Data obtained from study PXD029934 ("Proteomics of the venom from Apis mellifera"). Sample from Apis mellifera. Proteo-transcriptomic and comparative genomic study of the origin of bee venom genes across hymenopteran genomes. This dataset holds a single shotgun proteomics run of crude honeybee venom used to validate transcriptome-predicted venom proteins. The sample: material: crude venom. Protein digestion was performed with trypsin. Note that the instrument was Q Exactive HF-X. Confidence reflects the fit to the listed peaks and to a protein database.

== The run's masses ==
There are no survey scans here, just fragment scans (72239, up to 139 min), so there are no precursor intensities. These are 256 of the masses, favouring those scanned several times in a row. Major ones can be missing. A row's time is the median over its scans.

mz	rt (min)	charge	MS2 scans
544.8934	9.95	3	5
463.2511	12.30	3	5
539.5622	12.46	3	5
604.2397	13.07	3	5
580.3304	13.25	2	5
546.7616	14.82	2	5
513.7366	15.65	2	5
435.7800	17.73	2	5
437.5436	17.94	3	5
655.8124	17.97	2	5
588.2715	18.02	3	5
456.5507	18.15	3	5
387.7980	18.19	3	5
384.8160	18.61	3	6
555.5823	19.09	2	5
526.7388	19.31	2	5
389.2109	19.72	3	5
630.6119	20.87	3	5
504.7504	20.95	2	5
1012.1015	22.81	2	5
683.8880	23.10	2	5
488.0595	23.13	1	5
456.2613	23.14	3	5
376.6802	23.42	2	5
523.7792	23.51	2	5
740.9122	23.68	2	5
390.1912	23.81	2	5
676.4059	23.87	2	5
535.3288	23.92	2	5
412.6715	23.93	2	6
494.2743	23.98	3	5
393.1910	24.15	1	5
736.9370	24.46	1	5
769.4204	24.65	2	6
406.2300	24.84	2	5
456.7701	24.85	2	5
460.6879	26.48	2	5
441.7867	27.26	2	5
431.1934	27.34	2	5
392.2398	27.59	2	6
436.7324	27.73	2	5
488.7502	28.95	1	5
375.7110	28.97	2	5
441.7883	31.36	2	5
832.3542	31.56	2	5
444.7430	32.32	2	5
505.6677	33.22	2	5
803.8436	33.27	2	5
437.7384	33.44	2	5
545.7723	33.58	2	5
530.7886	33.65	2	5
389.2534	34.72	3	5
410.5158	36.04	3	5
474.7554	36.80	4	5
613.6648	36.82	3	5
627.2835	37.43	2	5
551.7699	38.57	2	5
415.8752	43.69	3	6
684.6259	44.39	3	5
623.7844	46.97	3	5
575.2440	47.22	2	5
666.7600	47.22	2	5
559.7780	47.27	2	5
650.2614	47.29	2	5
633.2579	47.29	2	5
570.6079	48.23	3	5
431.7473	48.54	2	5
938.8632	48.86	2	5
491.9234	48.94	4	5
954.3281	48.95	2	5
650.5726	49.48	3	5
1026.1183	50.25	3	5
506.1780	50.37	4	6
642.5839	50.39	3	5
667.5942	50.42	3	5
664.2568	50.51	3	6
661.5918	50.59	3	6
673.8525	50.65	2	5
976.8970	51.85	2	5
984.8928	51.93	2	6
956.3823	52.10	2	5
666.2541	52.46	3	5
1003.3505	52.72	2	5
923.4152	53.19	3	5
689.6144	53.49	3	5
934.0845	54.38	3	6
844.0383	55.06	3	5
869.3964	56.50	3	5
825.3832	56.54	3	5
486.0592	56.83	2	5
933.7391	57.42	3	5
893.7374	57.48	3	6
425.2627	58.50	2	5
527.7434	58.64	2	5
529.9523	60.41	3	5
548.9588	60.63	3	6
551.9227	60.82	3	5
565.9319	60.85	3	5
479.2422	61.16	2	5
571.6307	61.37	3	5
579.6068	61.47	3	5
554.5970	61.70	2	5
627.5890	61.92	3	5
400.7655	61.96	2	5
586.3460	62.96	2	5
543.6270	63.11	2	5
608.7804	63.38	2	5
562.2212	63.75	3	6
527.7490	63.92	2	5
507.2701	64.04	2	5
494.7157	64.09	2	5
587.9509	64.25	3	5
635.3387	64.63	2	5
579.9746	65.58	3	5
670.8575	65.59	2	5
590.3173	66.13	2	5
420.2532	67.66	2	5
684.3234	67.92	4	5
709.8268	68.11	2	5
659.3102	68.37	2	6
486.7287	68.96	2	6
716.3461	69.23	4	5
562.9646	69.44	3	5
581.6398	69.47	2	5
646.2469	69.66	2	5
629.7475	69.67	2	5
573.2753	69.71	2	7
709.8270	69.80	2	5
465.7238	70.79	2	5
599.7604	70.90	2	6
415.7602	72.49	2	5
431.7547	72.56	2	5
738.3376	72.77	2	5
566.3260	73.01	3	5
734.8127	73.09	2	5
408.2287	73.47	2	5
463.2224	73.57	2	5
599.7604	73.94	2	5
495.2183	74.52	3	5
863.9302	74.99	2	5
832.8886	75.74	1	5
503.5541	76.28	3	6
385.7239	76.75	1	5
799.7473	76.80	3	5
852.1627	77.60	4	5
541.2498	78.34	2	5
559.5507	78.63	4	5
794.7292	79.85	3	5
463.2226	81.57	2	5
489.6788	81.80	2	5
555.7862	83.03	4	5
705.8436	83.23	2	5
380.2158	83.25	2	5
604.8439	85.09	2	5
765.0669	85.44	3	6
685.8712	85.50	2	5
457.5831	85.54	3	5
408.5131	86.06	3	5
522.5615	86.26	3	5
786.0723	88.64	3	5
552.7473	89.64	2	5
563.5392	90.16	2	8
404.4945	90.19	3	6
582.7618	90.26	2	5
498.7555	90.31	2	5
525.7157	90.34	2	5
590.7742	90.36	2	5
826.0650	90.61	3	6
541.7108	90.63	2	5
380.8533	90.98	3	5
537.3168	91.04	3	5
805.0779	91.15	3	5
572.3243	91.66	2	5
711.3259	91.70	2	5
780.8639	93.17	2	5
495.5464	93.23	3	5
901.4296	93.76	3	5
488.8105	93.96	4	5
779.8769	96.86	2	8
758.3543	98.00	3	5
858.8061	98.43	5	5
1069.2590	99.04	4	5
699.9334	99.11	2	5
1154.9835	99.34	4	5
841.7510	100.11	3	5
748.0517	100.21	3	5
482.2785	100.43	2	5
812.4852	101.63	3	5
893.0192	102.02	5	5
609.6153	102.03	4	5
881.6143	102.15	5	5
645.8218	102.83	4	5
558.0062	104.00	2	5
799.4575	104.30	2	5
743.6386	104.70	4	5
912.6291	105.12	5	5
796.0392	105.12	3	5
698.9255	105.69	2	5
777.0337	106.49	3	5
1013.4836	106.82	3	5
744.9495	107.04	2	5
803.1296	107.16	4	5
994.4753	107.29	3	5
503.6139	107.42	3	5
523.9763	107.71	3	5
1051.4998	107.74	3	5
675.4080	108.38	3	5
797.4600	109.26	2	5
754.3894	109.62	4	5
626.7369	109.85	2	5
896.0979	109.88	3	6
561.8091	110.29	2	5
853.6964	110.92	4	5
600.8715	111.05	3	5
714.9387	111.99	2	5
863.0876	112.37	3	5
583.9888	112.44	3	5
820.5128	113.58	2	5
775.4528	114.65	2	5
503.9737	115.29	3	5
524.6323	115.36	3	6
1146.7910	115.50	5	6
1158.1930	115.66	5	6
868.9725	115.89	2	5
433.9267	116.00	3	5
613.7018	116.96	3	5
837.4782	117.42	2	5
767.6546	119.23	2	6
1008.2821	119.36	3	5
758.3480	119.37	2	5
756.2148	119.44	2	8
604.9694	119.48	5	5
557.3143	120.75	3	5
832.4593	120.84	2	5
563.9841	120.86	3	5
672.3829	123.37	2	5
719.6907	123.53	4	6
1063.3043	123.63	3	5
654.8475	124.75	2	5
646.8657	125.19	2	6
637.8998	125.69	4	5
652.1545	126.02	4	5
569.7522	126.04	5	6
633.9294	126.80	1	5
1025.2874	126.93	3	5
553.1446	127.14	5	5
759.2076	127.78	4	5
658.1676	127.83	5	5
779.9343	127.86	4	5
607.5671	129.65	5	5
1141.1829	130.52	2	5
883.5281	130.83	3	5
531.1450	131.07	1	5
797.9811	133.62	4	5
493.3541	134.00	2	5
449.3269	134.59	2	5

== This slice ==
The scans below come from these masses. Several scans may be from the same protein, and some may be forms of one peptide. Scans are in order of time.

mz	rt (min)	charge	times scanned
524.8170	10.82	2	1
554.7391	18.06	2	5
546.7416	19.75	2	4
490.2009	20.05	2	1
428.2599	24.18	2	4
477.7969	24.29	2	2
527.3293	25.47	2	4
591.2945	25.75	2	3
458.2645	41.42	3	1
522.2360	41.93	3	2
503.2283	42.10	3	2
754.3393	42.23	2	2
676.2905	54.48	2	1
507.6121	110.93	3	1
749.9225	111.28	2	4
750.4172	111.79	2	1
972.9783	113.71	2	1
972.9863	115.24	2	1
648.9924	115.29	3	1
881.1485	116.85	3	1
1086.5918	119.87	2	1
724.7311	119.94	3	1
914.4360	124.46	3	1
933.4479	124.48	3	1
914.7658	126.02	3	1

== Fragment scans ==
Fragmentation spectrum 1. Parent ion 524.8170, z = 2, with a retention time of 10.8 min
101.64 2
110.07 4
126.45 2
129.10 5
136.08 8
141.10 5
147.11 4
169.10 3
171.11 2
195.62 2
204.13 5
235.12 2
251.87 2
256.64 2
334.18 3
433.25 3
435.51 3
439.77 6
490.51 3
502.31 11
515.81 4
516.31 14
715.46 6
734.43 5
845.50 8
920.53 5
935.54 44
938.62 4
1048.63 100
Sequences that fit:
1. LGYLRNK(+57.02)K: 65%
2. LGYLRNKK(+57.02): 5%
3. anything else: 30%
From: Allergen Api m 6.03 / Api m 6.04 (P83563), if the peptide is right
Matched peaks (first sequence):
| m/z | ion |
|---|---|
| 1048.63 | precursor |
| 935.54 | y7 |
| 516.31 | precursor-NH3²⁺ |
| 136.08 | imm(Y) |
| 439.77 | y6²⁺ |
| 715.46 | y5 |
| 129.10 | y1-H2O |
| 147.11 | y1 |
| 515.81 | precursor-H2O²⁺ |
| 334.18 | b3 |
| 171.11 | b2 |

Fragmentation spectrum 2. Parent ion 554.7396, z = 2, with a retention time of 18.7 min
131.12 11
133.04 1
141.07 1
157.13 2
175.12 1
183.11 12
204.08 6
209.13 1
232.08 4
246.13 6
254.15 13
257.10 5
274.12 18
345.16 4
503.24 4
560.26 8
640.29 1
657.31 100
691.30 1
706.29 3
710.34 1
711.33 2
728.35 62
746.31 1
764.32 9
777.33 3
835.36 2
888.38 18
Sequences that fit:
1. IC(+57.02)AP(+15.99)GC(+57.02)VC(+57.02)R: 40%
2. anything else: 60%
From: Allergen Api m 6.03 / Api m 6.04 (P83563), if the peptide is right
Matched peaks:
| m/z | ion |
|---|---|
| 274.12 | b2 |
| 764.32 | y6 |
| 246.13 | a2 |
| 345.16 | b3 |
| 835.36 | y7 |
| 133.04 | imm(C(cam)) |
| 175.12 | y1 |

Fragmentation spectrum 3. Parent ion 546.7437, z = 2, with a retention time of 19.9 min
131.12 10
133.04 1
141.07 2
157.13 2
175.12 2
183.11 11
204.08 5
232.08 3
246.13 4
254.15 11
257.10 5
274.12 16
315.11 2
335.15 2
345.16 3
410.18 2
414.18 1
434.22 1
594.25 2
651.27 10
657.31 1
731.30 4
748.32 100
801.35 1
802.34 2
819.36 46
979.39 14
Sequences that fit:
1. IC(+57.02)APGC(+57.02)VC(+57.02)R: 99%
From: Allergen Api m 6.03 / Api m 6.04 (P83563)
Matched peaks:
| m/z | ion |
|---|---|
| 748.32 | y6 |
| 819.36 | y7 |
| 274.12 | b2 |
| 979.39 | y8 |
| 651.27 | y5 |
| 204.08 | int. C(+57.02)A-CO |
| 246.13 | a2 |
| 731.30 | y6-NH3 |
| 232.08 | int. C(+57.02)A |
| 345.16 | b3 |
| 410.18 | y7²⁺ |
| 802.34 | y7-NH3 |
| 175.12 | y1 |
| 594.25 | y4 |
| 315.11 | int. PGC(+57.02) |
| 335.15 | y2 |
| 133.04 | imm(C(cam)) |
| 434.22 | y3 |
| 414.18 | int. PGC(+57.02)V |

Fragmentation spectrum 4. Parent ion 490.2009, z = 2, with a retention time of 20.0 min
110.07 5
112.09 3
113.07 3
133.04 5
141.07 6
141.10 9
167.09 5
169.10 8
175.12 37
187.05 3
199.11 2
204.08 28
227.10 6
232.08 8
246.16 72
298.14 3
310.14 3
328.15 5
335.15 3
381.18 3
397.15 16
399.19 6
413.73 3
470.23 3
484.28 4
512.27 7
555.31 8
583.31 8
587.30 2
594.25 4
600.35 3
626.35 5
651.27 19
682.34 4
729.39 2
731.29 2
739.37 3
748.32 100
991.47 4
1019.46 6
Relative to scan 3, this peptide measures about 113.09 Da lighter. Shared peaks include scan 3's y1, y2, y4, y5 and y6. Moved by the same mass: that scan's b3 to 232.08 (b2 here).
Sequences that fit:
1. C(+57.02)APGC(+57.02)VC(+57.02)R: 99%
From: Allergen Api m 6.03 / Api m 6.04 (P83563)
Matched peaks:
| m/z | ion |
|---|---|
| 748.32 | y6 |
| 175.12 | y1 |
| 204.08 | a2 |
| 651.27 | y5 |
| 141.10 | int. AP-CO |
| 169.10 | int. AP |
| 232.08 | b2 |
| 133.04 | a1 |
| 594.25 | y4 |
| 335.15 | y2 |
| 112.09 | imm(R-NH3) |
| 731.29 | y6-NH3 |

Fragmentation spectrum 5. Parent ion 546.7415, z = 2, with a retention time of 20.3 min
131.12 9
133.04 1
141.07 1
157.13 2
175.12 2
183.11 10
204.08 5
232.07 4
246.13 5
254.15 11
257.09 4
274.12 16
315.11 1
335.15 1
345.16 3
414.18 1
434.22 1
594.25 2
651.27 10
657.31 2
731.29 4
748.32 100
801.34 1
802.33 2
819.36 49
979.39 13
The same precursor as scan 3 and at about the same time. Recurring here: scan 3's y1, y2, y3, y4, y5, y6, y7 and y8.
Sequences that fit:
1. IC(+57.02)APGC(+57.02)VC(+57.02)R: 99%
From: Allergen Api m 6.03 / Api m 6.04 (P83563)
Matched peaks:
| m/z | ion |
|---|---|
| 748.32 | y6 |
| 819.36 | y7 |
| 274.12 | b2 |
| 979.39 | y8 |
| 651.27 | y5 |
| 246.13 | a2 |
| 204.08 | int. C(+57.02)A-CO |
| 232.07 | int. C(+57.02)A |
| 731.29 | y6-NH3 |
| 345.16 | b3 |
| 802.33 | y7-NH3 |
| 175.12 | y1 |
| 594.25 | y4 |
| 315.11 | int. PGC(+57.02) |
| 133.04 | imm(C(cam)) |
| 434.22 | y3 |
| 335.15 | y2 |
| 414.18 | int. PGC(+57.02)V |

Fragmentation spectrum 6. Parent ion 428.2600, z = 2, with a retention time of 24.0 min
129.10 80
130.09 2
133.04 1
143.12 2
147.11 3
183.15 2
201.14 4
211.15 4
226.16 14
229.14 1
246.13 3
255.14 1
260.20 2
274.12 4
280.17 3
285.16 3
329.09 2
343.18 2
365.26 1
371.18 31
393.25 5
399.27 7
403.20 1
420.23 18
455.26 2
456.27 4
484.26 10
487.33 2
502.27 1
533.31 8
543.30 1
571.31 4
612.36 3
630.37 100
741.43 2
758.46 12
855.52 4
Sequences that fit:
1. PKPLC(+57.02)IK: 99%
From: Allergen Api m 6.03 / Api m 6.04 (P83563)
Matched peaks:
| m/z | ion |
|---|---|
| 630.37 | y5 |
| 129.10 | y1-H2O |
| 371.18 | int. PLC(+57.02) |
| 420.23 | y3 |
| 226.16 | b2 |
| 758.46 | y6 |
| 484.26 | int. PLC(+57.02)I |
| 533.31 | y4 |
| 211.15 | int. PL |
| 274.12 | int. LC(+57.02) |
| 855.52 | precursor |
| 246.13 | int. LC(+57.02)-CO |
| 147.11 | y1 |
| 260.20 | y2 |
| 183.15 | int. PL-CO |
| 741.43 | y6-NH3 |
| 130.09 | y1-NH3 |
| 133.04 | imm(C(cam)) |
| 403.20 | y3-NH3 |

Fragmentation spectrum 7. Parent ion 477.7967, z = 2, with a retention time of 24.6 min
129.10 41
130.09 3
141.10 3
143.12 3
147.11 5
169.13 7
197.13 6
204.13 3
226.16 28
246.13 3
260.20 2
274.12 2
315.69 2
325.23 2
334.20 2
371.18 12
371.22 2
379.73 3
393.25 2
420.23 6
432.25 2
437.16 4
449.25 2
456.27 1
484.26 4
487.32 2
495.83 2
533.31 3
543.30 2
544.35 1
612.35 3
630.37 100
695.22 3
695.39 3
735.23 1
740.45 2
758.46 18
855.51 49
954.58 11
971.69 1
Against scan 6, the neutral mass is about 99.07 Da heavier. Recurring here: that scan's y1, y2, y3, y4, y5 and y6. Shifted by that mass: that scan's b2 to 325.23 (b3 here).
Sequences that fit:
1. VPKPLC(+57.02)IK: 99%
From: Allergen Api m 6.03 / Api m 6.04 (P83563)
Matched peaks:
| m/z | ion |
|---|---|
| 630.37 | y5 |
| 855.51 | y7 |
| 129.10 | y1-H2O |
| 226.16 | int. PK |
| 758.46 | y6 |
| 371.18 | int. PLC(+57.02) |
| 954.58 | precursor |
| 169.13 | a2 |
| 420.23 | y3 |
| 197.13 | b2 |
| 147.11 | y1 |
| 484.26 | int. PLC(+57.02)I |
| 533.31 | y4 |
| 130.09 | y1-NH3 |
| 379.73 | y6²⁺ |
| 695.39 | b6 |
| 246.13 | int. LC(+57.02)-CO |
| 260.20 | y2 |
| 315.69 | y5²⁺ |
| 325.23 | b3 |
| 274.12 | int. LC(+57.02) |
| 371.22 | y6-NH3²⁺ |

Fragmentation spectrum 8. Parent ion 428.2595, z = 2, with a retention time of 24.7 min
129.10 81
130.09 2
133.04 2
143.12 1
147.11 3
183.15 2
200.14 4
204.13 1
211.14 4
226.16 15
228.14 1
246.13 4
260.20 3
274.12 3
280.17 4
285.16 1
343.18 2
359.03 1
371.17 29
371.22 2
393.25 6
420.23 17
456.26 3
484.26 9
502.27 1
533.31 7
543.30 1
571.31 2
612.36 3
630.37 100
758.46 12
Same precursor as scan 6. Recurring here: scan 6's b2, y1, y2, y3, y4, y5 and y6.
Sequences that fit:
1. PKPLC(+57.02)IK: 99%
From: Allergen Api m 6.03 / Api m 6.04 (P83563)
Matched peaks:
| m/z | ion |
|---|---|
| 630.37 | y5 |
| 129.10 | y1-H2O |
| 371.17 | int. PLC(+57.02) |
| 420.23 | y3 |
| 226.16 | b2 |
| 758.46 | y6 |
| 484.26 | int. PLC(+57.02)I |
| 533.31 | y4 |
| 211.14 | int. PL |
| 246.13 | int. LC(+57.02)-CO |
| 274.12 | int. LC(+57.02) |
| 147.11 | y1 |
| 260.20 | y2 |
| 130.09 | y1-NH3 |
| 183.15 | int. PL-CO |
| 371.22 | y6-NH3²⁺ |
| 133.04 | imm(C(cam)) |

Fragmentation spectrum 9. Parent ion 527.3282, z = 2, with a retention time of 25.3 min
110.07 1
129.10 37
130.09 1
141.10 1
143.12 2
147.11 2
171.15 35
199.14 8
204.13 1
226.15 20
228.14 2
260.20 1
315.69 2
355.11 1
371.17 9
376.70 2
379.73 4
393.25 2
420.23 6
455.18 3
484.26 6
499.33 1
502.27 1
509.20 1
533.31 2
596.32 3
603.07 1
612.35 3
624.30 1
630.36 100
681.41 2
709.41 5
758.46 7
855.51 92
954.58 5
Compared with scan 7, this peptide measures about 99.06 Da heavier. The peaks in common include that scan's y2, y3, y4, y5, y5²⁺, y6, y6²⁺ and y7.
Sequences that fit:
1. VVPKPLC(+57.02)IK: 99%
From: Allergen Api m 6.03 / Api m 6.04 (P83563)
Matched peaks:
| m/z | ion |
|---|---|
| 630.36 | y5 |
| 855.51 | y7 |
| 129.10 | y1-H2O |
| 171.15 | a2 |
| 226.15 | int. PK |
| 371.17 | int. PLC(+57.02) |
| 199.14 | b2 |
| 758.46 | y6 |
| 484.26 | int. PLC(+57.02)I |
| 420.23 | y3 |
| 709.41 | int. PKPLC(+57.02)I |
| 954.58 | y8 |
| 379.73 | y6²⁺ |
| 596.32 | int. PKPLC(+57.02) |
| 533.31 | y4 |
| 147.11 | y1 |
| 315.69 | y5²⁺ |
| 130.09 | y1-NH3 |
| 204.13 | b4-NH3²⁺ |
| 260.20 | y2 |

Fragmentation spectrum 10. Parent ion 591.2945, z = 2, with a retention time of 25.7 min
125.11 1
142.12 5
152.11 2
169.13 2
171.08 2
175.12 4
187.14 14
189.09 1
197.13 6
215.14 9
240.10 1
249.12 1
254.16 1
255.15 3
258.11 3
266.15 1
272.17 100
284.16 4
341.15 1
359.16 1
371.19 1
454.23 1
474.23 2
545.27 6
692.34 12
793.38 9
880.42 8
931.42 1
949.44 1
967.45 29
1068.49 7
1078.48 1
Sequences that fit:
1. LTSSTFASDPR: 99%
From: Major royal jelly protein 8 (Mrjp8, A0A8U1C100)
Matched peaks:
| m/z | ion |
|---|---|
| 272.17 | y2 |
| 967.45 | y9 |
| 187.14 | a2 |
| 692.34 | y6 |
| 215.14 | b2 |
| 793.38 | y7 |
| 880.42 | y8 |
| 1068.49 | y10 |
| 545.27 | y5 |
| 197.13 | b2-H2O |
| 175.12 | y1 |
| 284.16 | b3-H2O |
| 255.15 | y2-NH3 |
| 474.23 | y4 |
| 171.08 | int. TS-H2O |
| 249.12 | int. TF |
| 371.19 | b4-H2O |
| 189.09 | int. TS |
| 254.16 | y2-H2O |
| 949.44 | y9-H2O |

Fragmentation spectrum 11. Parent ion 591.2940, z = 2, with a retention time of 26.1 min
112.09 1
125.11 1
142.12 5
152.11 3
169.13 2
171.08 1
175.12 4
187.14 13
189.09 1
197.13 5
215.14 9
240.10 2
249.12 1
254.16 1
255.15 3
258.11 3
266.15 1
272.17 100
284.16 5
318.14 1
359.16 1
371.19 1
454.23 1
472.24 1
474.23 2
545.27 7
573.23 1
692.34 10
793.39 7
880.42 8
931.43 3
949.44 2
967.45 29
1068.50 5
Same precursor as scan 10 and at about the same time. The peaks in common include that scan's y2, y4, y5, y6, y7, y8, y9 and y10.
Sequences that fit:
1. LTSSTFASDPR: 99%
From: Major royal jelly protein 8 (Mrjp8, A0A8U1C100)
Matched peaks:
| m/z | ion |
|---|---|
| 272.17 | y2 |
| 967.45 | y9 |
| 187.14 | a2 |
| 692.34 | y6 |
| 215.14 | b2 |
| 880.42 | y8 |
| 793.39 | y7 |
| 545.27 | y5 |
| 197.13 | b2-H2O |
| 1068.50 | y10 |
| 284.16 | b3-H2O |
| 175.12 | y1 |
| 255.15 | y2-NH3 |
| 474.23 | y4 |
| 949.44 | y9-H2O |
| 171.08 | int. TS-H2O |
| 371.19 | b4-H2O |
| 189.09 | int. TS |
| 249.12 | int. TF |
| 254.16 | y2-H2O |
| 472.24 | b5-H2O |
| 112.09 | imm(R-NH3) |

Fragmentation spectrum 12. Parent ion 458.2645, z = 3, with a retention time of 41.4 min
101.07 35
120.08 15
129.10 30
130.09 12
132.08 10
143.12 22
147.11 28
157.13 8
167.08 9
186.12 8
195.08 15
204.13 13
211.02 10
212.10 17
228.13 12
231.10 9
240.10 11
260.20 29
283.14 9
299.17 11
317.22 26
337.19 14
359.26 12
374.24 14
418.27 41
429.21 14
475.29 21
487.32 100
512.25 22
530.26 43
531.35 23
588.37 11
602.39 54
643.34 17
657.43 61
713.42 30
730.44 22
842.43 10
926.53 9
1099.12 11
Sequences that fit:
1. (+57.02)-NKETLQAITGLK: 65%
2. NK(+57.02)ETLQAITGLK: 10%
3. anything else: 25%
From: Major royal jelly protein 8 (Mrjp8, A0A8U1C100), if the peptide is right
Matched peaks (first sequence):
| m/z | ion |
|---|---|
| 602.39 | y6 |
| 530.26 | b4 |
| 418.27 | y4 |
| 101.07 | imm(Q) |
| 713.42 | y7-NH3 |
| 129.10 | y1-H2O |
| 260.20 | y2 |
| 147.11 | y1 |
| 317.22 | y3 |
| 531.35 | y5 |
| 512.25 | b4-H2O |
| 730.44 | y7 |
| 643.34 | b5 |
| 429.21 | b3 |
| 130.09 | y1-NH3 |
| 842.43 | b7 |
| 231.10 | int. ET |
| 283.14 | b2-NH3 |

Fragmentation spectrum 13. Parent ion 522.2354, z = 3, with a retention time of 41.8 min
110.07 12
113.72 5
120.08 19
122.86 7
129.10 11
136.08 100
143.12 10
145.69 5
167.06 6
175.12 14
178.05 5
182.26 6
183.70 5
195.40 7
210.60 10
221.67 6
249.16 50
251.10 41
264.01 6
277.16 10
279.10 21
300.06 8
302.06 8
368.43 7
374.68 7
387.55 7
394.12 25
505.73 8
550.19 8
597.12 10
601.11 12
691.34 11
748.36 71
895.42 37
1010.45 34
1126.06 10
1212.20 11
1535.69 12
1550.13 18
Sequences that fit:
1. YIDYDFGSDEK(+57.02)R: 30%
2. YIDYDFGSDE(+57.02)KR: 25%
3. YIDYDFGSD(+57.02)EKR: 20%
4. anything else: 25%
From: Major royal jelly protein 8 (Mrjp8, A0A8U1C100) (or a close relative), if the peptide is right
Matched peaks (first sequence):
| m/z | ion |
|---|---|
| 136.08 | imm(Y) |
| 748.36 | y6 |
| 249.16 | a2 |
| 251.10 | int. DY-CO |
| 895.42 | y7 |
| 1010.45 | y8 |
| 394.12 | int. DYD |
| 279.10 | int. DY |
| 120.08 | imm(F) |
| 175.12 | y1 |
| 691.34 | y5 |
| 277.16 | b2 |
| 505.73 | y8²⁺ |
| 374.68 | y6²⁺ |

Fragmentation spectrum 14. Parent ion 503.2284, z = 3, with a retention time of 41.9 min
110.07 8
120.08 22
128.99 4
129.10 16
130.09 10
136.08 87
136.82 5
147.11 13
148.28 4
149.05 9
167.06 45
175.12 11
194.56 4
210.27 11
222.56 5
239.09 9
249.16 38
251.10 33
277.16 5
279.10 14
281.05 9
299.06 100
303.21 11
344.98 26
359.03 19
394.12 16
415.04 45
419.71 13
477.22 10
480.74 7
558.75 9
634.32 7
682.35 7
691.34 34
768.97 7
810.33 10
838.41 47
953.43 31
Sequences that fit:
1. YIDYDFGSDEKR: 99%
From: Major royal jelly protein 8 (Mrjp8, A0A8U1C100) (or a close relative)
Matched peaks:
| m/z | ion |
|---|---|
| 136.08 | imm(Y) |
| 838.41 | y7 |
| 249.16 | a2 |
| 691.34 | y6 |
| 251.10 | int. DY-CO |
| 953.43 | y8 |
| 120.08 | imm(F) |
| 394.12 | int. DYD |
| 279.10 | int. DY |
| 419.71 | y7²⁺ |
| 175.12 | y1 |
| 303.21 | y2 |
| 477.22 | y8²⁺ |
| 558.75 | y9²⁺ |
| 634.32 | y5 |
| 277.16 | b2 |

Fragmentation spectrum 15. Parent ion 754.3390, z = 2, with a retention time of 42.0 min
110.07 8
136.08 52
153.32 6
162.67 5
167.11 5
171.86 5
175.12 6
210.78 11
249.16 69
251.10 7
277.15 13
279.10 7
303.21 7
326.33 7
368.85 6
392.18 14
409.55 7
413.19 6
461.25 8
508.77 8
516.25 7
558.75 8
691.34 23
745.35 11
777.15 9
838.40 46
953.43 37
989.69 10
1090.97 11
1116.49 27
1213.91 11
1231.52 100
Same neutral mass as scan 14, at another charge and at about the same time. Shared peaks include scan 14's b2, y1, y2, y6, y7, y8 and y9²⁺.
Sequences that fit:
1. YIDYDFGSDEKR: 99%
From: Major royal jelly protein 8 (Mrjp8, A0A8U1C100) (or a close relative)
Matched peaks:
| m/z | ion |
|---|---|
| 1231.52 | y10 |
| 249.16 | a2 |
| 136.08 | imm(Y) |
| 838.40 | y7 |
| 953.43 | y8 |
| 1116.49 | y9 |
| 691.34 | y6 |
| 392.18 | b3 |
| 277.15 | b2 |
| 558.75 | y9²⁺ |
| 279.10 | int. DY |
| 303.21 | y2 |
| 251.10 | int. DY-CO |
| 175.12 | y1 |

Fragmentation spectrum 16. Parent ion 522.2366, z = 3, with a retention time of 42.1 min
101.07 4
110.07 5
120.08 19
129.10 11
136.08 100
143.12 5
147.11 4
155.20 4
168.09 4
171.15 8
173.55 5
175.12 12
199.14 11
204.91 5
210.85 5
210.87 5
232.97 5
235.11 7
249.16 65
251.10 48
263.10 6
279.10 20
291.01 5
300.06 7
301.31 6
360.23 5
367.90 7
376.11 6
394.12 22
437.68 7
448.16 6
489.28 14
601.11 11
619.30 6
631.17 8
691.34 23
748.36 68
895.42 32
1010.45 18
Compared with scan 15, this peptide measures about 57.02 Da heavier. Recurring here: scan 15's y1. Moved by the same mass: that scan's y2 to 360.23, y6 to 748.36, y7 to 895.42, y8 to 1010.45.
Sequences that fit:
1. YIDYDFGSDEK(+57.02)R: 70%
2. YIDYDFGSDE(+57.02)KR: 5%
3. anything else: 25%
From: Major royal jelly protein 8 (Mrjp8, A0A8U1C100) (or a close relative), if the peptide is right
Matched peaks (first sequence):
| m/z | ion |
|---|---|
| 136.08 | imm(Y) |
| 748.36 | y6 |
| 249.16 | a2 |
| 251.10 | int. DY-CO |
| 895.42 | y7 |
| 691.34 | y5 |
| 394.12 | int. DYD |
| 279.10 | int. DY |
| 120.08 | imm(F) |
| 1010.45 | y8 |
| 489.28 | y3 |
| 175.12 | y1 |
| 235.11 | int. DF-CO |
| 263.10 | int. DF |
| 360.23 | y2 |

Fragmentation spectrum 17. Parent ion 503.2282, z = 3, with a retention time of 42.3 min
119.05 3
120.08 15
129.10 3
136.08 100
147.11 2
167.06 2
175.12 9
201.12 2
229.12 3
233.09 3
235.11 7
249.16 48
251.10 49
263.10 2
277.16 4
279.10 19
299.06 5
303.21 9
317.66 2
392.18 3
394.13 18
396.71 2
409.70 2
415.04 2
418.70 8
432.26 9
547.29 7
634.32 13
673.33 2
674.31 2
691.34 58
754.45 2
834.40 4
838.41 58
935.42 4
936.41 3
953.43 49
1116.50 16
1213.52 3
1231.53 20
Same precursor as scan 14 and at about the same time. Shared peaks include scan 14's b2, y1, y2, y5, y6, y7 and y8.
Sequences that fit:
1. YIDYDFGSDEKR: 99%
From: Major royal jelly protein 8 (Mrjp8, A0A8U1C100) (or a close relative)
Matched peaks:
| m/z | ion |
|---|---|
| 136.08 | imm(Y) |
| 838.41 | y7 |
| 691.34 | y6 |
| 953.43 | y8 |
| 251.10 | int. DY-CO |
| 249.16 | a2 |
| 1231.53 | y10 |
| 279.10 | int. DY |
| 394.13 | int. DYD |
| 1116.50 | y9 |
| 120.08 | imm(F) |
| 634.32 | y5 |
| 432.26 | y3 |
| 303.21 | y2 |
| 175.12 | y1 |
| 547.29 | y4 |
| 235.11 | int. DF-CO |
| 935.42 | y8-H2O |
| 277.16 | b2 |
| 229.12 | int. ID |
| 1213.52 | y10-H2O |
| 392.18 | b3 |
| 936.41 | y8-NH3 |
| 673.33 | y6-H2O |
| 263.10 | int. DF |
| 201.12 | int. ID-CO |
| 674.31 | y6-NH3 |
| 317.66 | y5²⁺ |

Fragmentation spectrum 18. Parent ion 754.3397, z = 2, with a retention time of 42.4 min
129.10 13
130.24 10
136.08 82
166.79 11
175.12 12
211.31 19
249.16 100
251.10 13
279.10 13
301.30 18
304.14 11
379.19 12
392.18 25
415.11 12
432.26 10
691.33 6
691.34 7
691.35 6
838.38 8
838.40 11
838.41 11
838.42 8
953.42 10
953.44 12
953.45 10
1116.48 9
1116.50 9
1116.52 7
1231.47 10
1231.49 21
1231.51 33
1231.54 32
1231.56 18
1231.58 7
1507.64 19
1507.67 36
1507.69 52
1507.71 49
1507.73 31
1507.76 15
Same precursor as scan 15 and at about the same time. The peaks in common include scan 15's b3, y1, y6, y7, y8, y9 and y10.
Sequences that fit:
1. YIDYDFGSDEKR: 99%
From: Major royal jelly protein 8 (Mrjp8, A0A8U1C100) (or a close relative)
Matched peaks:
| m/z | ion |
|---|---|
| 249.16 | a2 |
| 136.08 | imm(Y) |
| 1507.67 | precursor |
| 1231.51 | y10 |
| 392.18 | b3 |
| 953.44 | y8 |
| 175.12 | y1 |
| 838.41 | y7 |
| 432.26 | y3 |
| 1116.50 | y9 |
| 691.34 | y6 |

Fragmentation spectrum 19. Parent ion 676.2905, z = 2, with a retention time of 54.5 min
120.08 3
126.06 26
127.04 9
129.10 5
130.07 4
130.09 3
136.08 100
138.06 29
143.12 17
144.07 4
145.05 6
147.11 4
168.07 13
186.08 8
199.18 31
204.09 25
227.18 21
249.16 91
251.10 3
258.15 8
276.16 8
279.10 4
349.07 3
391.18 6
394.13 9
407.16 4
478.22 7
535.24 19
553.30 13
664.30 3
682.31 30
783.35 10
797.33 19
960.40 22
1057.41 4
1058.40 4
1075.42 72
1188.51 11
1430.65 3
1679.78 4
Against scan 17, the neutral mass is about 156.10 Da lighter. Moved by the same mass: scan 17's y2 to 147.11 (y1 here), y3 to 276.16 (y2 here), y4 to 391.18 (y3 here), y5 to 478.22 (y4 here), y6 to 535.24 (y5 here).
Sequences that fit:
1. YIDYDFGSDEK: 99%
From: Major royal jelly protein 8 (Mrjp8, A0A8U1C100) (or a close relative)
Matched peaks:
| m/z | ion |
|---|---|
| 136.08 | imm(Y) |
| 249.16 | a2 |
| 1075.42 | y9 |
| 682.31 | y6 |
| 960.40 | y8 |
| 797.33 | y7 |
| 535.24 | y5 |
| 1188.51 | y10 |
| 394.13 | int. DYD |
| 276.16 | y2 |
| 258.15 | y2-H2O |
| 478.22 | y4 |
| 391.18 | y3 |
| 129.10 | y1-H2O |
| 147.11 | y1 |
| 407.16 | int. DFGS |
| 1057.41 | y9-H2O |
| 279.10 | int. DY |
| 120.08 | imm(F) |
| 130.09 | y1-NH3 |
| 251.10 | int. DY-CO |
| 664.30 | y6-H2O |

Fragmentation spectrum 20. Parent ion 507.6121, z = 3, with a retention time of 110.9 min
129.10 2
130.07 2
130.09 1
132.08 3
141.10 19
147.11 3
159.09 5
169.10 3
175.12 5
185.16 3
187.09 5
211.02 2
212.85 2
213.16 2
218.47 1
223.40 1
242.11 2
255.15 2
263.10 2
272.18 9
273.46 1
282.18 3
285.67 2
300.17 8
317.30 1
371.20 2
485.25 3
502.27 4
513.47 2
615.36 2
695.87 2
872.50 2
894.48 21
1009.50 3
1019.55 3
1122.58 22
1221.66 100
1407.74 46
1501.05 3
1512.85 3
Sequences that fit:
1. LWVLDSGLINNVR with a sodium ion in place of a proton (+21.982 Da); the site is not settled: 90%
From: Major royal jelly protein 8 (Mrjp8, A0A8U1C100)
Matched peaks:
| m/z | ion |
|---|---|
| 1221.66 | y11 |
| 1407.74 | y12 |
| 1122.58 | y10 |
| 272.18 | a2 |
| 300.17 | b2 |
| 175.12 | y1 |
| 159.09 | imm(W) |
| 502.27 | y4 |
| 1009.50 | y9 |
| 185.16 | int. VL-CO |
| 485.25 | y4-NH3 |
| 1019.55 | b9 |
| 371.20 | y3-NH3 |
| 213.16 | int. VL |
| 872.50 | y8 |
| 695.87 | y12-NH3²⁺ |
| 615.36 | y5 |

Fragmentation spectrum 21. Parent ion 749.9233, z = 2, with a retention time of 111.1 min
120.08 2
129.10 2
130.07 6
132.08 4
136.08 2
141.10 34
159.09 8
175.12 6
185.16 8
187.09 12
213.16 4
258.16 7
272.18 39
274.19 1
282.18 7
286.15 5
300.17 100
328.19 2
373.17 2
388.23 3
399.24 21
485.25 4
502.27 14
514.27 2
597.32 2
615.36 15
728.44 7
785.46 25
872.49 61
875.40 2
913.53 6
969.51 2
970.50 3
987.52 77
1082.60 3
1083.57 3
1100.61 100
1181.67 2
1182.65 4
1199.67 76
Relative to scan 20, this peptide measures about 21.98 Da lighter. The peaks in common include that scan's b2, y1, y4, y5 and y8. Shifted by that mass: scan 20's y9 to 987.52, y10 to 1100.61, y11 to 1199.67.
Sequences that fit:
1. LWVLDSGLINNVR: 99%
From: Major royal jelly protein 8 (Mrjp8, A0A8U1C100)
Matched peaks:
| m/z | ion |
|---|---|
| 1100.61 | y10 |
| 300.17 | b2 |
| 987.52 | y9 |
| 1199.67 | y11 |
| 872.49 | y8 |
| 272.18 | a2 |
| 785.46 | y7 |
| 399.24 | b3 |
| 615.36 | y5 |
| 502.27 | y4 |
| 185.16 | int. VL-CO |
| 159.09 | imm(W) |
| 728.44 | y6 |
| 258.16 | int. WV-CO |
| 175.12 | y1 |
| 286.15 | int. WV |
| 213.16 | int. VL |
| 1182.65 | y11-NH3 |
| 485.25 | y4-NH3 |
| 970.50 | y9-NH3 |
| 1082.60 | y10-H2O |
| 388.23 | y3 |
| 1181.67 | y11-H2O |
| 969.51 | y9-H2O |
| 328.19 | int. VLD |
| 373.17 | int. LDSG |
| 514.27 | int. WVLD |
| 274.19 | y2 |

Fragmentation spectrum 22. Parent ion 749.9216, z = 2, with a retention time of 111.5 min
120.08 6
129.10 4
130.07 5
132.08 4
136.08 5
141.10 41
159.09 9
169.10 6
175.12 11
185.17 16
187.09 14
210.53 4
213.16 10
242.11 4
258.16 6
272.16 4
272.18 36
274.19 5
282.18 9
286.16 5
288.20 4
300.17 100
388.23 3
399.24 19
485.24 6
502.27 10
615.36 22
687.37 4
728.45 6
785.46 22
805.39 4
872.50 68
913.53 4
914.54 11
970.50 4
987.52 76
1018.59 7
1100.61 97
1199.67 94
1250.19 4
Same precursor as scan 21 and at about the same time. The peaks in common include scan 21's y4, y5, y6, y7, y8, y9, y10 and y11.
Sequences that fit:
1. LWVLDSGLINNVR: 99%
From: Major royal jelly protein 8 (Mrjp8, A0A8U1C100)
Matched peaks:
| m/z | ion |
|---|---|
| 300.17 | b2 |
| 1100.61 | y10 |
| 1199.67 | y11 |
| 987.52 | y9 |
| 872.50 | y8 |
| 272.18 | a2 |
| 785.46 | y7 |
| 615.36 | y5 |
| 399.24 | b3 |
| 185.17 | int. VL-CO |
| 175.12 | y1 |
| 502.27 | y4 |
| 213.16 | int. VL |
| 159.09 | imm(W) |
| 258.16 | int. WV-CO |
| 728.45 | y6 |
| 485.24 | y4-NH3 |
| 274.19 | y2 |
| 286.16 | int. WV |
| 970.50 | y9-NH3 |
| 388.23 | y3 |

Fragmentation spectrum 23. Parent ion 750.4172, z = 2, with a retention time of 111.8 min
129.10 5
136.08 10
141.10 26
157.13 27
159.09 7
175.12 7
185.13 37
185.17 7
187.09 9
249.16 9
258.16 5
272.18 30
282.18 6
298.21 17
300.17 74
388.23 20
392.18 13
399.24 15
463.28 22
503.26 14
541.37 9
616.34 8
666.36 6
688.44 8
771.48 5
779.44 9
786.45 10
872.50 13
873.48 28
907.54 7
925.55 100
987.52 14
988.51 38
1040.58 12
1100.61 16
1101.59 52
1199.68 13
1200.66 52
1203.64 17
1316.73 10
Compared with scan 21, the neutral mass is about 0.99 Da heavier. Shared peaks include that scan's b2, b3, y1 and y3. Moved by the same mass: scan 21's y4 to 503.26, y5 to 616.34, y7 to 786.45, y8 to 873.48, y9 to 988.51.
Sequences that fit:
1. LWVLDSGLIN(+0.98)NVR: 98%
From: Major royal jelly protein 8 (Mrjp8, A0A8U1C100)
Matched peaks:
| m/z | ion |
|---|---|
| 300.17 | b2 |
| 1101.59 | y10 |
| 1200.66 | y11 |
| 988.51 | y9 |
| 272.18 | a2 |
| 873.48 | y8 |
| 388.23 | y3 |
| 399.24 | b3 |
| 503.26 | y4 |
| 786.45 | y7 |
| 616.34 | y5 |
| 159.09 | imm(W) |
| 175.12 | y1 |

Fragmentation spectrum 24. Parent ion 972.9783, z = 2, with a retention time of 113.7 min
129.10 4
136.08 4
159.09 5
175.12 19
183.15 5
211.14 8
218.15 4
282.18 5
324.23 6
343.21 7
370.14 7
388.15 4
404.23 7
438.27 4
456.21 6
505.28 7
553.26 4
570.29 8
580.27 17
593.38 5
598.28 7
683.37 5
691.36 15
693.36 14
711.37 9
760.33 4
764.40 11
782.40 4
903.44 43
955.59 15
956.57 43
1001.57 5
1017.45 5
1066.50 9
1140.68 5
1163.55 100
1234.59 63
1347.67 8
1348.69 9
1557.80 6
Sequences that fit:
1. TGN(+0.98)GGPLLAPYPDWTWAK: 95%
From: Major royal jelly protein 8 (Mrjp8, A0A8U1C100)
Matched peaks:
| m/z | ion |
|---|---|
| 1163.55 | y9 |
| 1234.59 | y10 |
| 903.44 | y7 |
| 580.27 | b7-H2O |
| 691.36 | y5 |
| 693.36 | b8-H2O |
| 764.40 | b9-H2O |
| 1066.50 | y8 |
| 1348.69 | y11 13C |
| 711.37 | b8 |
| 570.29 | a7 |
| 211.14 | int. PL |
| 1347.67 | y11 |
| 404.23 | y3 |
| 370.14 | b5-H2O |
| 598.28 | b7 |
| 505.28 | y4 |
| 324.23 | int. PLL |
| 1557.80 | y13 |
| 683.37 | a8 |
| 159.09 | imm(W) |
| 282.18 | int. LAP |
| 183.15 | int. PL-CO |
| 136.08 | imm(Y) |
| 388.15 | b5 |
| 218.15 | y2 |
| 760.33 | int. PYPDWT |
| 782.40 | b9 |
| 129.10 | y1-H2O |

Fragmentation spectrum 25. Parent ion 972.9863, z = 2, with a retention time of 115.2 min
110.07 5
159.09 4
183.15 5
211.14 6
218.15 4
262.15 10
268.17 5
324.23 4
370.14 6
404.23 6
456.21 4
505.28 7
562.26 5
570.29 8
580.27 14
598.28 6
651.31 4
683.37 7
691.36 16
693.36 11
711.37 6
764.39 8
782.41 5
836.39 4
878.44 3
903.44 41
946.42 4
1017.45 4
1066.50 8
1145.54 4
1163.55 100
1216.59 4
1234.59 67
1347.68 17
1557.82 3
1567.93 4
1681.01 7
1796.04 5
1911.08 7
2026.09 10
The same precursor as scan 24, but 2 min later. Recurring here: scan 24's y4, y5, y7, y8, y9, y10, y11 and y13.
Sequences that fit:
1. TGN(+0.98)GGPLLAPYPDWTWAK: 85%
2. anything else: 15%
From: Major royal jelly protein 8 (Mrjp8, A0A8U1C100)
Matched peaks:
| m/z | ion |
|---|---|
| 1163.55 | y9 |
| 1234.59 | y10 |
| 903.44 | y7 |
| 1347.68 | y11 |
| 691.36 | y5 |
| 580.27 | b7-H2O |
| 693.36 | b8-H2O |
| 764.39 | b9-H2O |
| 1066.50 | y8 |
| 570.29 | a7 |
| 505.28 | y4 |
| 683.37 | a8 |
| 404.23 | y3 |
| 370.14 | b5-H2O |
| 598.28 | b7 |
| 711.37 | b8 |
| 211.14 | int. PL |
| 183.15 | int. PL-CO |
| 782.41 | b9 |
| 268.17 | int. GPL |
| 324.23 | int. PLL |
| 1145.54 | y9-H2O |
| 218.15 | y2 |
| 1216.59 | y10-H2O |
| 159.09 | imm(W) |
| 1557.82 | y13 |

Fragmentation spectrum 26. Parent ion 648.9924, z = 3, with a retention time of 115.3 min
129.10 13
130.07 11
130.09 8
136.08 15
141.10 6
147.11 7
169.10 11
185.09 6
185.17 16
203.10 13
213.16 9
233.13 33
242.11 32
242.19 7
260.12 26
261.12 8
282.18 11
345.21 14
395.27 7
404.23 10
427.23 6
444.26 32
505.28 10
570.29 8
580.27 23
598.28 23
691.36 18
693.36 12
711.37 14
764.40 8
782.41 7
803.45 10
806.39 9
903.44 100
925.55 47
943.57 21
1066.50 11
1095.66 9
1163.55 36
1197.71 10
Same neutral mass as scan 25, at another charge and at about the same time. Shared peaks include scan 25's b8, b9, y3, y4, y5, y7, y8 and y9.
Sequences that fit:
1. TGN(+0.98)GGPLLAPYPDWTWAK: 80%
2. anything else: 20%
From: Major royal jelly protein 8 (Mrjp8, A0A8U1C100), if the peptide is right
Matched peaks:
| m/z | ion |
|---|---|
| 903.44 | y7 |
| 1163.55 | y9 |
| 233.13 | int. PY-CO |
| 580.27 | b7-H2O |
| 598.28 | b7 |
| 691.36 | y5 |
| 136.08 | imm(Y) |
| 711.37 | b8 |
| 129.10 | y1-H2O |
| 693.36 | b8-H2O |
| 282.18 | int. LAP |
| 1066.50 | y8 |
| 169.10 | int. AP |
| 505.28 | y4 |
| 404.23 | y3 |
| 806.39 | y6 |
| 570.29 | a7 |
| 764.40 | b9-H2O |
| 261.12 | int. PY |
| 130.09 | y1-NH3 |
| 395.27 | int. PLLA |
| 147.11 | y1 |
| 782.41 | b9 |
| 141.10 | int. AP-CO |

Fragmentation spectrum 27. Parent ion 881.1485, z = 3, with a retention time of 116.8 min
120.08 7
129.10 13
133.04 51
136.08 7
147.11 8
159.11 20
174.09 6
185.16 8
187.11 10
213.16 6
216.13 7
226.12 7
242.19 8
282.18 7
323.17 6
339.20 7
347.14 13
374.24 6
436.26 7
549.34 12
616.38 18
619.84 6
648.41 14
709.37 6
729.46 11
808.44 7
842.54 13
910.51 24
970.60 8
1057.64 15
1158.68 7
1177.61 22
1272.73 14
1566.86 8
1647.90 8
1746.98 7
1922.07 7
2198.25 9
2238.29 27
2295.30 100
Sequences that fit:
1. SVC(+57.02)PPQLLVFDLNTSQLLK(+114.03)QVK: 85%
2. anything else: 15%
From: Major royal jelly protein 8 (Mrjp8, A0A8U1C100)
Matched peaks:
| m/z | ion |
|---|---|
| 2295.30 | y19 |
| 133.04 | imm(C(cam)) |
| 159.11 | a2 |
| 616.38 | y4 |
| 1057.64 | y8 |
| 1272.73 | y10 |
| 347.14 | b3 |
| 842.54 | y6 |
| 129.10 | y1-H2O |
| 549.34 | int. PPQLL |
| 729.46 | y5 |
| 187.11 | b2 |
| 2198.25 | y18 |
| 1647.90 | y13 |
| 147.11 | y1 |
| 970.60 | y7 |
| 185.16 | int. LV-CO |
| 120.08 | imm(F) |
| 226.12 | int. PQ |
| 1158.68 | y9 |
| 339.20 | int. PQL |
| 1746.98 | y14 |
| 436.26 | int. PPQL |
| 374.24 | y3 |
| 323.17 | int. PPQ |
| 213.16 | int. LV |

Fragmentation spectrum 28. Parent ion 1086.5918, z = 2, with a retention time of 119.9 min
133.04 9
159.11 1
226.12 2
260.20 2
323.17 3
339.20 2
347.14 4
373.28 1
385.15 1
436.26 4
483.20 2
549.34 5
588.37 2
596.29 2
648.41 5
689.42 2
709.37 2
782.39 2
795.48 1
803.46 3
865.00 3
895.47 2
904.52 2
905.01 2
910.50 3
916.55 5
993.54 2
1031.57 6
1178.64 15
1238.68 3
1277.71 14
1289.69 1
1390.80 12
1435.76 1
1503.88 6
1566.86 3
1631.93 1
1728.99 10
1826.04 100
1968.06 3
Compared with scan 27, this peptide measures about 469.25 Da lighter. Recurring here: that scan's b3. Moved by the same mass: that scan's y6 to 373.28 (y3 here), y8 to 588.37 (y5 here), y9 to 689.42 (y6 here), y10 to 803.46 (y7 here), y13 to 1178.64 (y10 here).
Sequences that fit:
1. SVC(+57.02)PPQLLVFDLNTSQLLK: 99%
From: Major royal jelly protein 8 (Mrjp8, A0A8U1C100)
Matched peaks:
| m/z | ion |
|---|---|
| 1826.04 | y16 |
| 1178.64 | y10 |
| 1277.71 | y11 |
| 1390.80 | y12 |
| 1728.99 | y15 |
| 133.04 | imm(C(cam)) |
| 1503.88 | y13 |
| 1031.57 | y9 |
| 648.41 | int. PPQLLV |
| 916.55 | y8 |
| 549.34 | int. PPQLL |
| 436.26 | int. PPQL |
| 347.14 | b3 |
| 323.17 | int. PPQ |
| 865.00 | y15²⁺ |
| 803.46 | y7 |
| 1968.06 | y17-H2O |
| 993.54 | y17²⁺ |
| 782.39 | b7 |
| 689.42 | y6 |
| 260.20 | y2 |
| 339.20 | int. PQL |
| 895.47 | b8 |
| 588.37 | y5 |
| 905.01 | y16-NH3²⁺ |
| 226.12 | int. PQ |
| 483.20 | int. C(+57.02)PPQ |
| 904.52 | y16-H2O²⁺ |
| 159.11 | a2 |
| 373.28 | y3 |
| 1631.93 | y14 |

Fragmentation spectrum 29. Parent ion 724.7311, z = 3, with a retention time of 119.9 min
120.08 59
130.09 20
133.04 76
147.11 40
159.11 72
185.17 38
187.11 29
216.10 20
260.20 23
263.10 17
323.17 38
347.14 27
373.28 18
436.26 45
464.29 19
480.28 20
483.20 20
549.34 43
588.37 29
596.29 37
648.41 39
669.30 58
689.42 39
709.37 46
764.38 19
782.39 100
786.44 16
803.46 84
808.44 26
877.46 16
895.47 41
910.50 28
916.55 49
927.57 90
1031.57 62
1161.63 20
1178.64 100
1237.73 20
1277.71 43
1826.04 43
Same neutral mass as scan 28, in a different charge state and at about the same time. Shared peaks include that scan's y5, y6, y7, y8, y9, y10, y11 and y16.
Sequences that fit:
1. SVC(+57.02)PPQLLVFDLNTSQLLK: 99%
From: Major royal jelly protein 8 (Mrjp8, A0A8U1C100)
Matched peaks:
| m/z | ion |
|---|---|
| 782.39 | b7 |
| 1178.64 | y10 |
| 803.46 | y7 |
| 133.04 | imm(C(cam)) |
| 159.11 | a2 |
| 1031.57 | y9 |
| 120.08 | imm(F) |
| 669.30 | b6 |
| 916.55 | y8 |
| 436.26 | int. PPQL |
| 1826.04 | y16 |
| 549.34 | int. PPQLL |
| 1277.71 | y11 |
| 895.47 | b8 |
| 147.11 | y1 |
| 648.41 | int. PPQLLV |
| 689.42 | y6 |
| 323.17 | int. PPQ |
| 588.37 | y5 |
| 187.11 | b2 |
| 347.14 | b3 |
| 260.20 | y2 |
| 483.20 | int. C(+57.02)PPQ |
| 1161.63 | y10-NH3 |
| 216.10 | int. NT |
| 130.09 | y1-NH3 |
| 764.38 | b7-H2O |
| 373.28 | y3 |
| 263.10 | int. FD |
| 786.44 | y7-NH3 |
| 877.46 | b8-H2O |

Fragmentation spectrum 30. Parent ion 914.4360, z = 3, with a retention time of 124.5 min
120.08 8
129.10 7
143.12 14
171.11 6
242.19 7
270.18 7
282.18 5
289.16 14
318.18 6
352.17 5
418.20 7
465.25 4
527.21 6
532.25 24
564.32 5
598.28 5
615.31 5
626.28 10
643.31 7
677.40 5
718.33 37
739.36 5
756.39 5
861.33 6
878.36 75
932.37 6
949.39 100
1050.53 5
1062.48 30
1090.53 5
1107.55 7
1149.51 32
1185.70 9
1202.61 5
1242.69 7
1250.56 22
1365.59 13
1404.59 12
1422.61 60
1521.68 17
Sequences that fit:
1. GISDNGVLFFGLVGDTSLAC(+57.02)WNENR: 99%
From: Major royal jelly protein 8 (Mrjp8, A0A8U1C100)
Matched peaks:
| m/z | ion |
|---|---|
| 949.39 | y7 |
| 878.36 | y6 |
| 1422.61 | y12 |
| 718.33 | y5 |
| 1149.51 | y9 |
| 1062.48 | y8 |
| 532.25 | y4 |
| 1250.56 | y10 |
| 1521.68 | y13 |
| 143.12 | a2 |
| 289.16 | y2 |
| 1365.59 | y11 |
| 1404.59 | y12-H2O |
| 626.28 | b7-NH3 |
| 120.08 | imm(F) |
| 1107.55 | b11 |
| 418.20 | y3 |
| 270.18 | int. GVL |
| 643.31 | b7 |
| 527.21 | b6-NH3 |
| 861.33 | y6-NH3 |
| 171.11 | b2 |
| 318.18 | int. FGL |
| 932.37 | y7-NH3 |
| 352.17 | int. FFG |
| 1050.53 | b10 |
| 739.36 | b8-NH3 |
| 756.39 | b8 |
| 1090.53 | b11-NH3 |
| 615.31 | a7 |
| 465.25 | int. LFFG |

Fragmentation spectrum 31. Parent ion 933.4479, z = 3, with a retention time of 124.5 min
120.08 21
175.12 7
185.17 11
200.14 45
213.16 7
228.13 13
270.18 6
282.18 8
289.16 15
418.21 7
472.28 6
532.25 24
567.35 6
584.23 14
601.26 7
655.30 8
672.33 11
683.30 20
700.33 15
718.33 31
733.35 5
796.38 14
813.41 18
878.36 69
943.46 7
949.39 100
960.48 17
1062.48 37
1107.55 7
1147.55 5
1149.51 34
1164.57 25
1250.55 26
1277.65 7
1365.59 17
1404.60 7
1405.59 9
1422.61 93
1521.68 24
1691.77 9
Sequences that fit:
1. (+57.02)-GISDNGVLFFGLVGDTSLAC(+57.02)WNENR: 25%
2. GISD(+57.02)NGVLFFGLVGDTSLAC(+57.02)WNENR: 10%
3. anything else: 65%
From: Major royal jelly protein 8 (Mrjp8, A0A8U1C100), if the peptide is right
Matched peaks (first sequence):
| m/z | ion |
|---|---|
| 949.39 | y7 |
| 1422.61 | y12 |
| 878.36 | y6 |
| 200.14 | a2 |
| 1062.48 | y8 |
| 1149.51 | y9 |
| 718.33 | y5 |
| 1250.55 | y10 |
| 1164.57 | b11 |
| 532.25 | y4 |
| 1521.68 | y13 |
| 120.08 | imm(F) |
| 683.30 | y11²⁺ |
| 813.41 | b8 |
| 960.48 | b9 |
| 1365.59 | y11 |
| 289.16 | y2 |
| 700.33 | b7 |
| 796.38 | b8-NH3 |
| 584.23 | b6-NH3 |
| 228.13 | b2 |
| 672.33 | a7 |
| 185.17 | int. VL-CO |
| 1691.77 | y15 |
| 1405.59 | y12-NH3 |
| 601.26 | b6 |
| 418.21 | y3 |
| 213.16 | int. VL |
| 943.46 | b9-NH3 |
| 175.12 | y1 |
| 1277.65 | b12 |
| 1107.55 | b10 |
| 1404.60 | y12-H2O |
| 270.18 | int. GVL |
| 1147.55 | b11-NH3 |

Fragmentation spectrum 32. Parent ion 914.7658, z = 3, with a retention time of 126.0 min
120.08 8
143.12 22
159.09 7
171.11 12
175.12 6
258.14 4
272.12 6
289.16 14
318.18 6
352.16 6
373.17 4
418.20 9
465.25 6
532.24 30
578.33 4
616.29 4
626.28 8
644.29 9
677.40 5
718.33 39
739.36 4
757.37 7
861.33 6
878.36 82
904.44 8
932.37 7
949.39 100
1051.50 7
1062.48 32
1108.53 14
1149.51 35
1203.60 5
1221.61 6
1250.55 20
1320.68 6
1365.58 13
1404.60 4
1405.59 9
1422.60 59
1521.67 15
Relative to scan 30, this peptide measures about 0.99 Da heavier. Shared peaks include scan 30's y6, y7, y8, y9, y10, y11, y12 and y13. Moved by the same mass: scan 30's b7 to 644.29, b8 to 757.37, b10 to 1051.50, b11 to 1108.53.
Sequences that fit:
1. GISDN(+0.98)GVLFFGLVGDTSLAC(+57.02)WNENR: 95%
From: Major royal jelly protein 8 (Mrjp8, A0A8U1C100)
Matched peaks:
| m/z | ion |
|---|---|
| 949.39 | y7 |
| 878.36 | y6 |
| 1422.60 | y12 |
| 718.33 | y5 |
| 1149.51 | y9 |
| 1062.48 | y8 |
| 532.24 | y4 |
| 143.12 | a2 |
| 1250.55 | y10 |
| 1521.67 | y13 |
| 1108.53 | b11 |
| 289.16 | y2 |
| 1365.58 | y11 |
| 171.11 | b2 |
| 644.29 | b7 |
| 1405.59 | y12-NH3 |
| 418.20 | y3 |
| 904.44 | b9 |
| 626.28 | b7-H2O |
| 120.08 | imm(F) |
| 1051.50 | b10 |
| 932.37 | y7-NH3 |
| 159.09 | imm(W) |
| 757.37 | b8 |
| 272.12 | int. N(+0.98)GV |
| 861.33 | y6-NH3 |
| 175.12 | y1 |
| 318.18 | int. FGL |
| 352.16 | int. FFG |
| 1221.61 | b12 |
| 465.25 | int. LFFG |
| 1320.68 | b13 |
| 1203.60 | b12-H2O |
| 616.29 | a7 |
| 1404.60 | y12-H2O |
| 373.17 | b4 |
| 739.36 | b8-H2O |
| 258.14 | b3 |

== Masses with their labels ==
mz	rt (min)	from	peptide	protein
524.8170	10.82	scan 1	LGYLRNK(+57.02)K (uncertain)	Allergen Api m 6.03 / Api m 6.04 (P83563), if the peptide is right
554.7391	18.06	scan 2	IC(+57.02)AP(+15.99)GC(+57.02)VC(+57.02)R (only a guess)	Allergen Api m 6.03 / Api m 6.04 (P83563), if the peptide is right
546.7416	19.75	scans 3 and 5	IC(+57.02)APGC(+57.02)VC(+57.02)R	Allergen Api m 6.03 / Api m 6.04 (P83563)
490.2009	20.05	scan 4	C(+57.02)APGC(+57.02)VC(+57.02)R	Allergen Api m 6.03 / Api m 6.04 (P83563)
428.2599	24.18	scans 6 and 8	PKPLC(+57.02)IK	Allergen Api m 6.03 / Api m 6.04 (P83563)
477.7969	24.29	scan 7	VPKPLC(+57.02)IK	Allergen Api m 6.03 / Api m 6.04 (P83563)
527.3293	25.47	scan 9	VVPKPLC(+57.02)IK	Allergen Api m 6.03 / Api m 6.04 (P83563)
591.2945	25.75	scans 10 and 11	LTSSTFASDPR	Mrjp8
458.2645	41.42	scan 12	(+57.02)-NKETLQAITGLK (uncertain)	Mrjp8, if the peptide is right
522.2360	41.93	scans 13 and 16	YIDYDFGSDEK(+57.02)R (uncertain)	Mrjp8 (or a close relative), if the peptide is right
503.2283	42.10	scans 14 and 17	YIDYDFGSDEKR	Mrjp8 (or a close relative)
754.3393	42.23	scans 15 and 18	YIDYDFGSDEKR	Mrjp8 (or a close relative)
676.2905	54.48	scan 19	YIDYDFGSDEK	Mrjp8 (or a close relative)
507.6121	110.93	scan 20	LWVLDSGLINNVR and a sodium ion in place of a proton (+21.982 Da), position not fixed by the fragments	Mrjp8
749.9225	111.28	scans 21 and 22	LWVLDSGLINNVR	Mrjp8
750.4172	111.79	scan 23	LWVLDSGLIN(+0.98)NVR	Mrjp8
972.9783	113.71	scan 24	TGN(+0.98)GGPLLAPYPDWTWAK	Mrjp8
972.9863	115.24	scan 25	TGN(+0.98)GGPLLAPYPDWTWAK	Mrjp8
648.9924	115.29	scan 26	TGN(+0.98)GGPLLAPYPDWTWAK (uncertain)	Mrjp8, if the peptide is right
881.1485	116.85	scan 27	SVC(+57.02)PPQLLVFDLNTSQLLK(+114.03)QVK	Mrjp8
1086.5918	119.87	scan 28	SVC(+57.02)PPQLLVFDLNTSQLLK	Mrjp8
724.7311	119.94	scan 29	SVC(+57.02)PPQLLVFDLNTSQLLK	Mrjp8
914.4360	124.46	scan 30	GISDNGVLFFGLVGDTSLAC(+57.02)WNENR	Mrjp8
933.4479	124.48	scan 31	(+57.02)-GISDNGVLFFGLVGDTSLAC(+57.02)WNENR (only a guess)	Mrjp8, if the peptide is right
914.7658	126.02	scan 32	GISDN(+0.98)GVLFFGLVGDTSLAC(+57.02)WNENR	Mrjp8

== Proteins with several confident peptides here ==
- Scans 3, 4, 5, 6, 7, 8 and 9: 5 peptides of Allergen Api m 6.03 / Api m 6.04 (P83563). These scans cover residues 57-74 of its 92 residues. Scans 1 and 2 may belong here too.
- Scans 10, 11, 14, 15, 17, 18, 19, 20, 21, 22, 23, 24, 25, 27, 28, 29, 30 and 32: 8 peptides of Major royal jelly protein 8 (Mrjp8, A0A8U1C100). These scans cover residues 37-48, 95-112, 133-167, 224-234 and 308-332 of its 416 residues. 2 of the peptides could also come from a close relative. Scans 12, 13, 16, 26 and 31 may belong here too.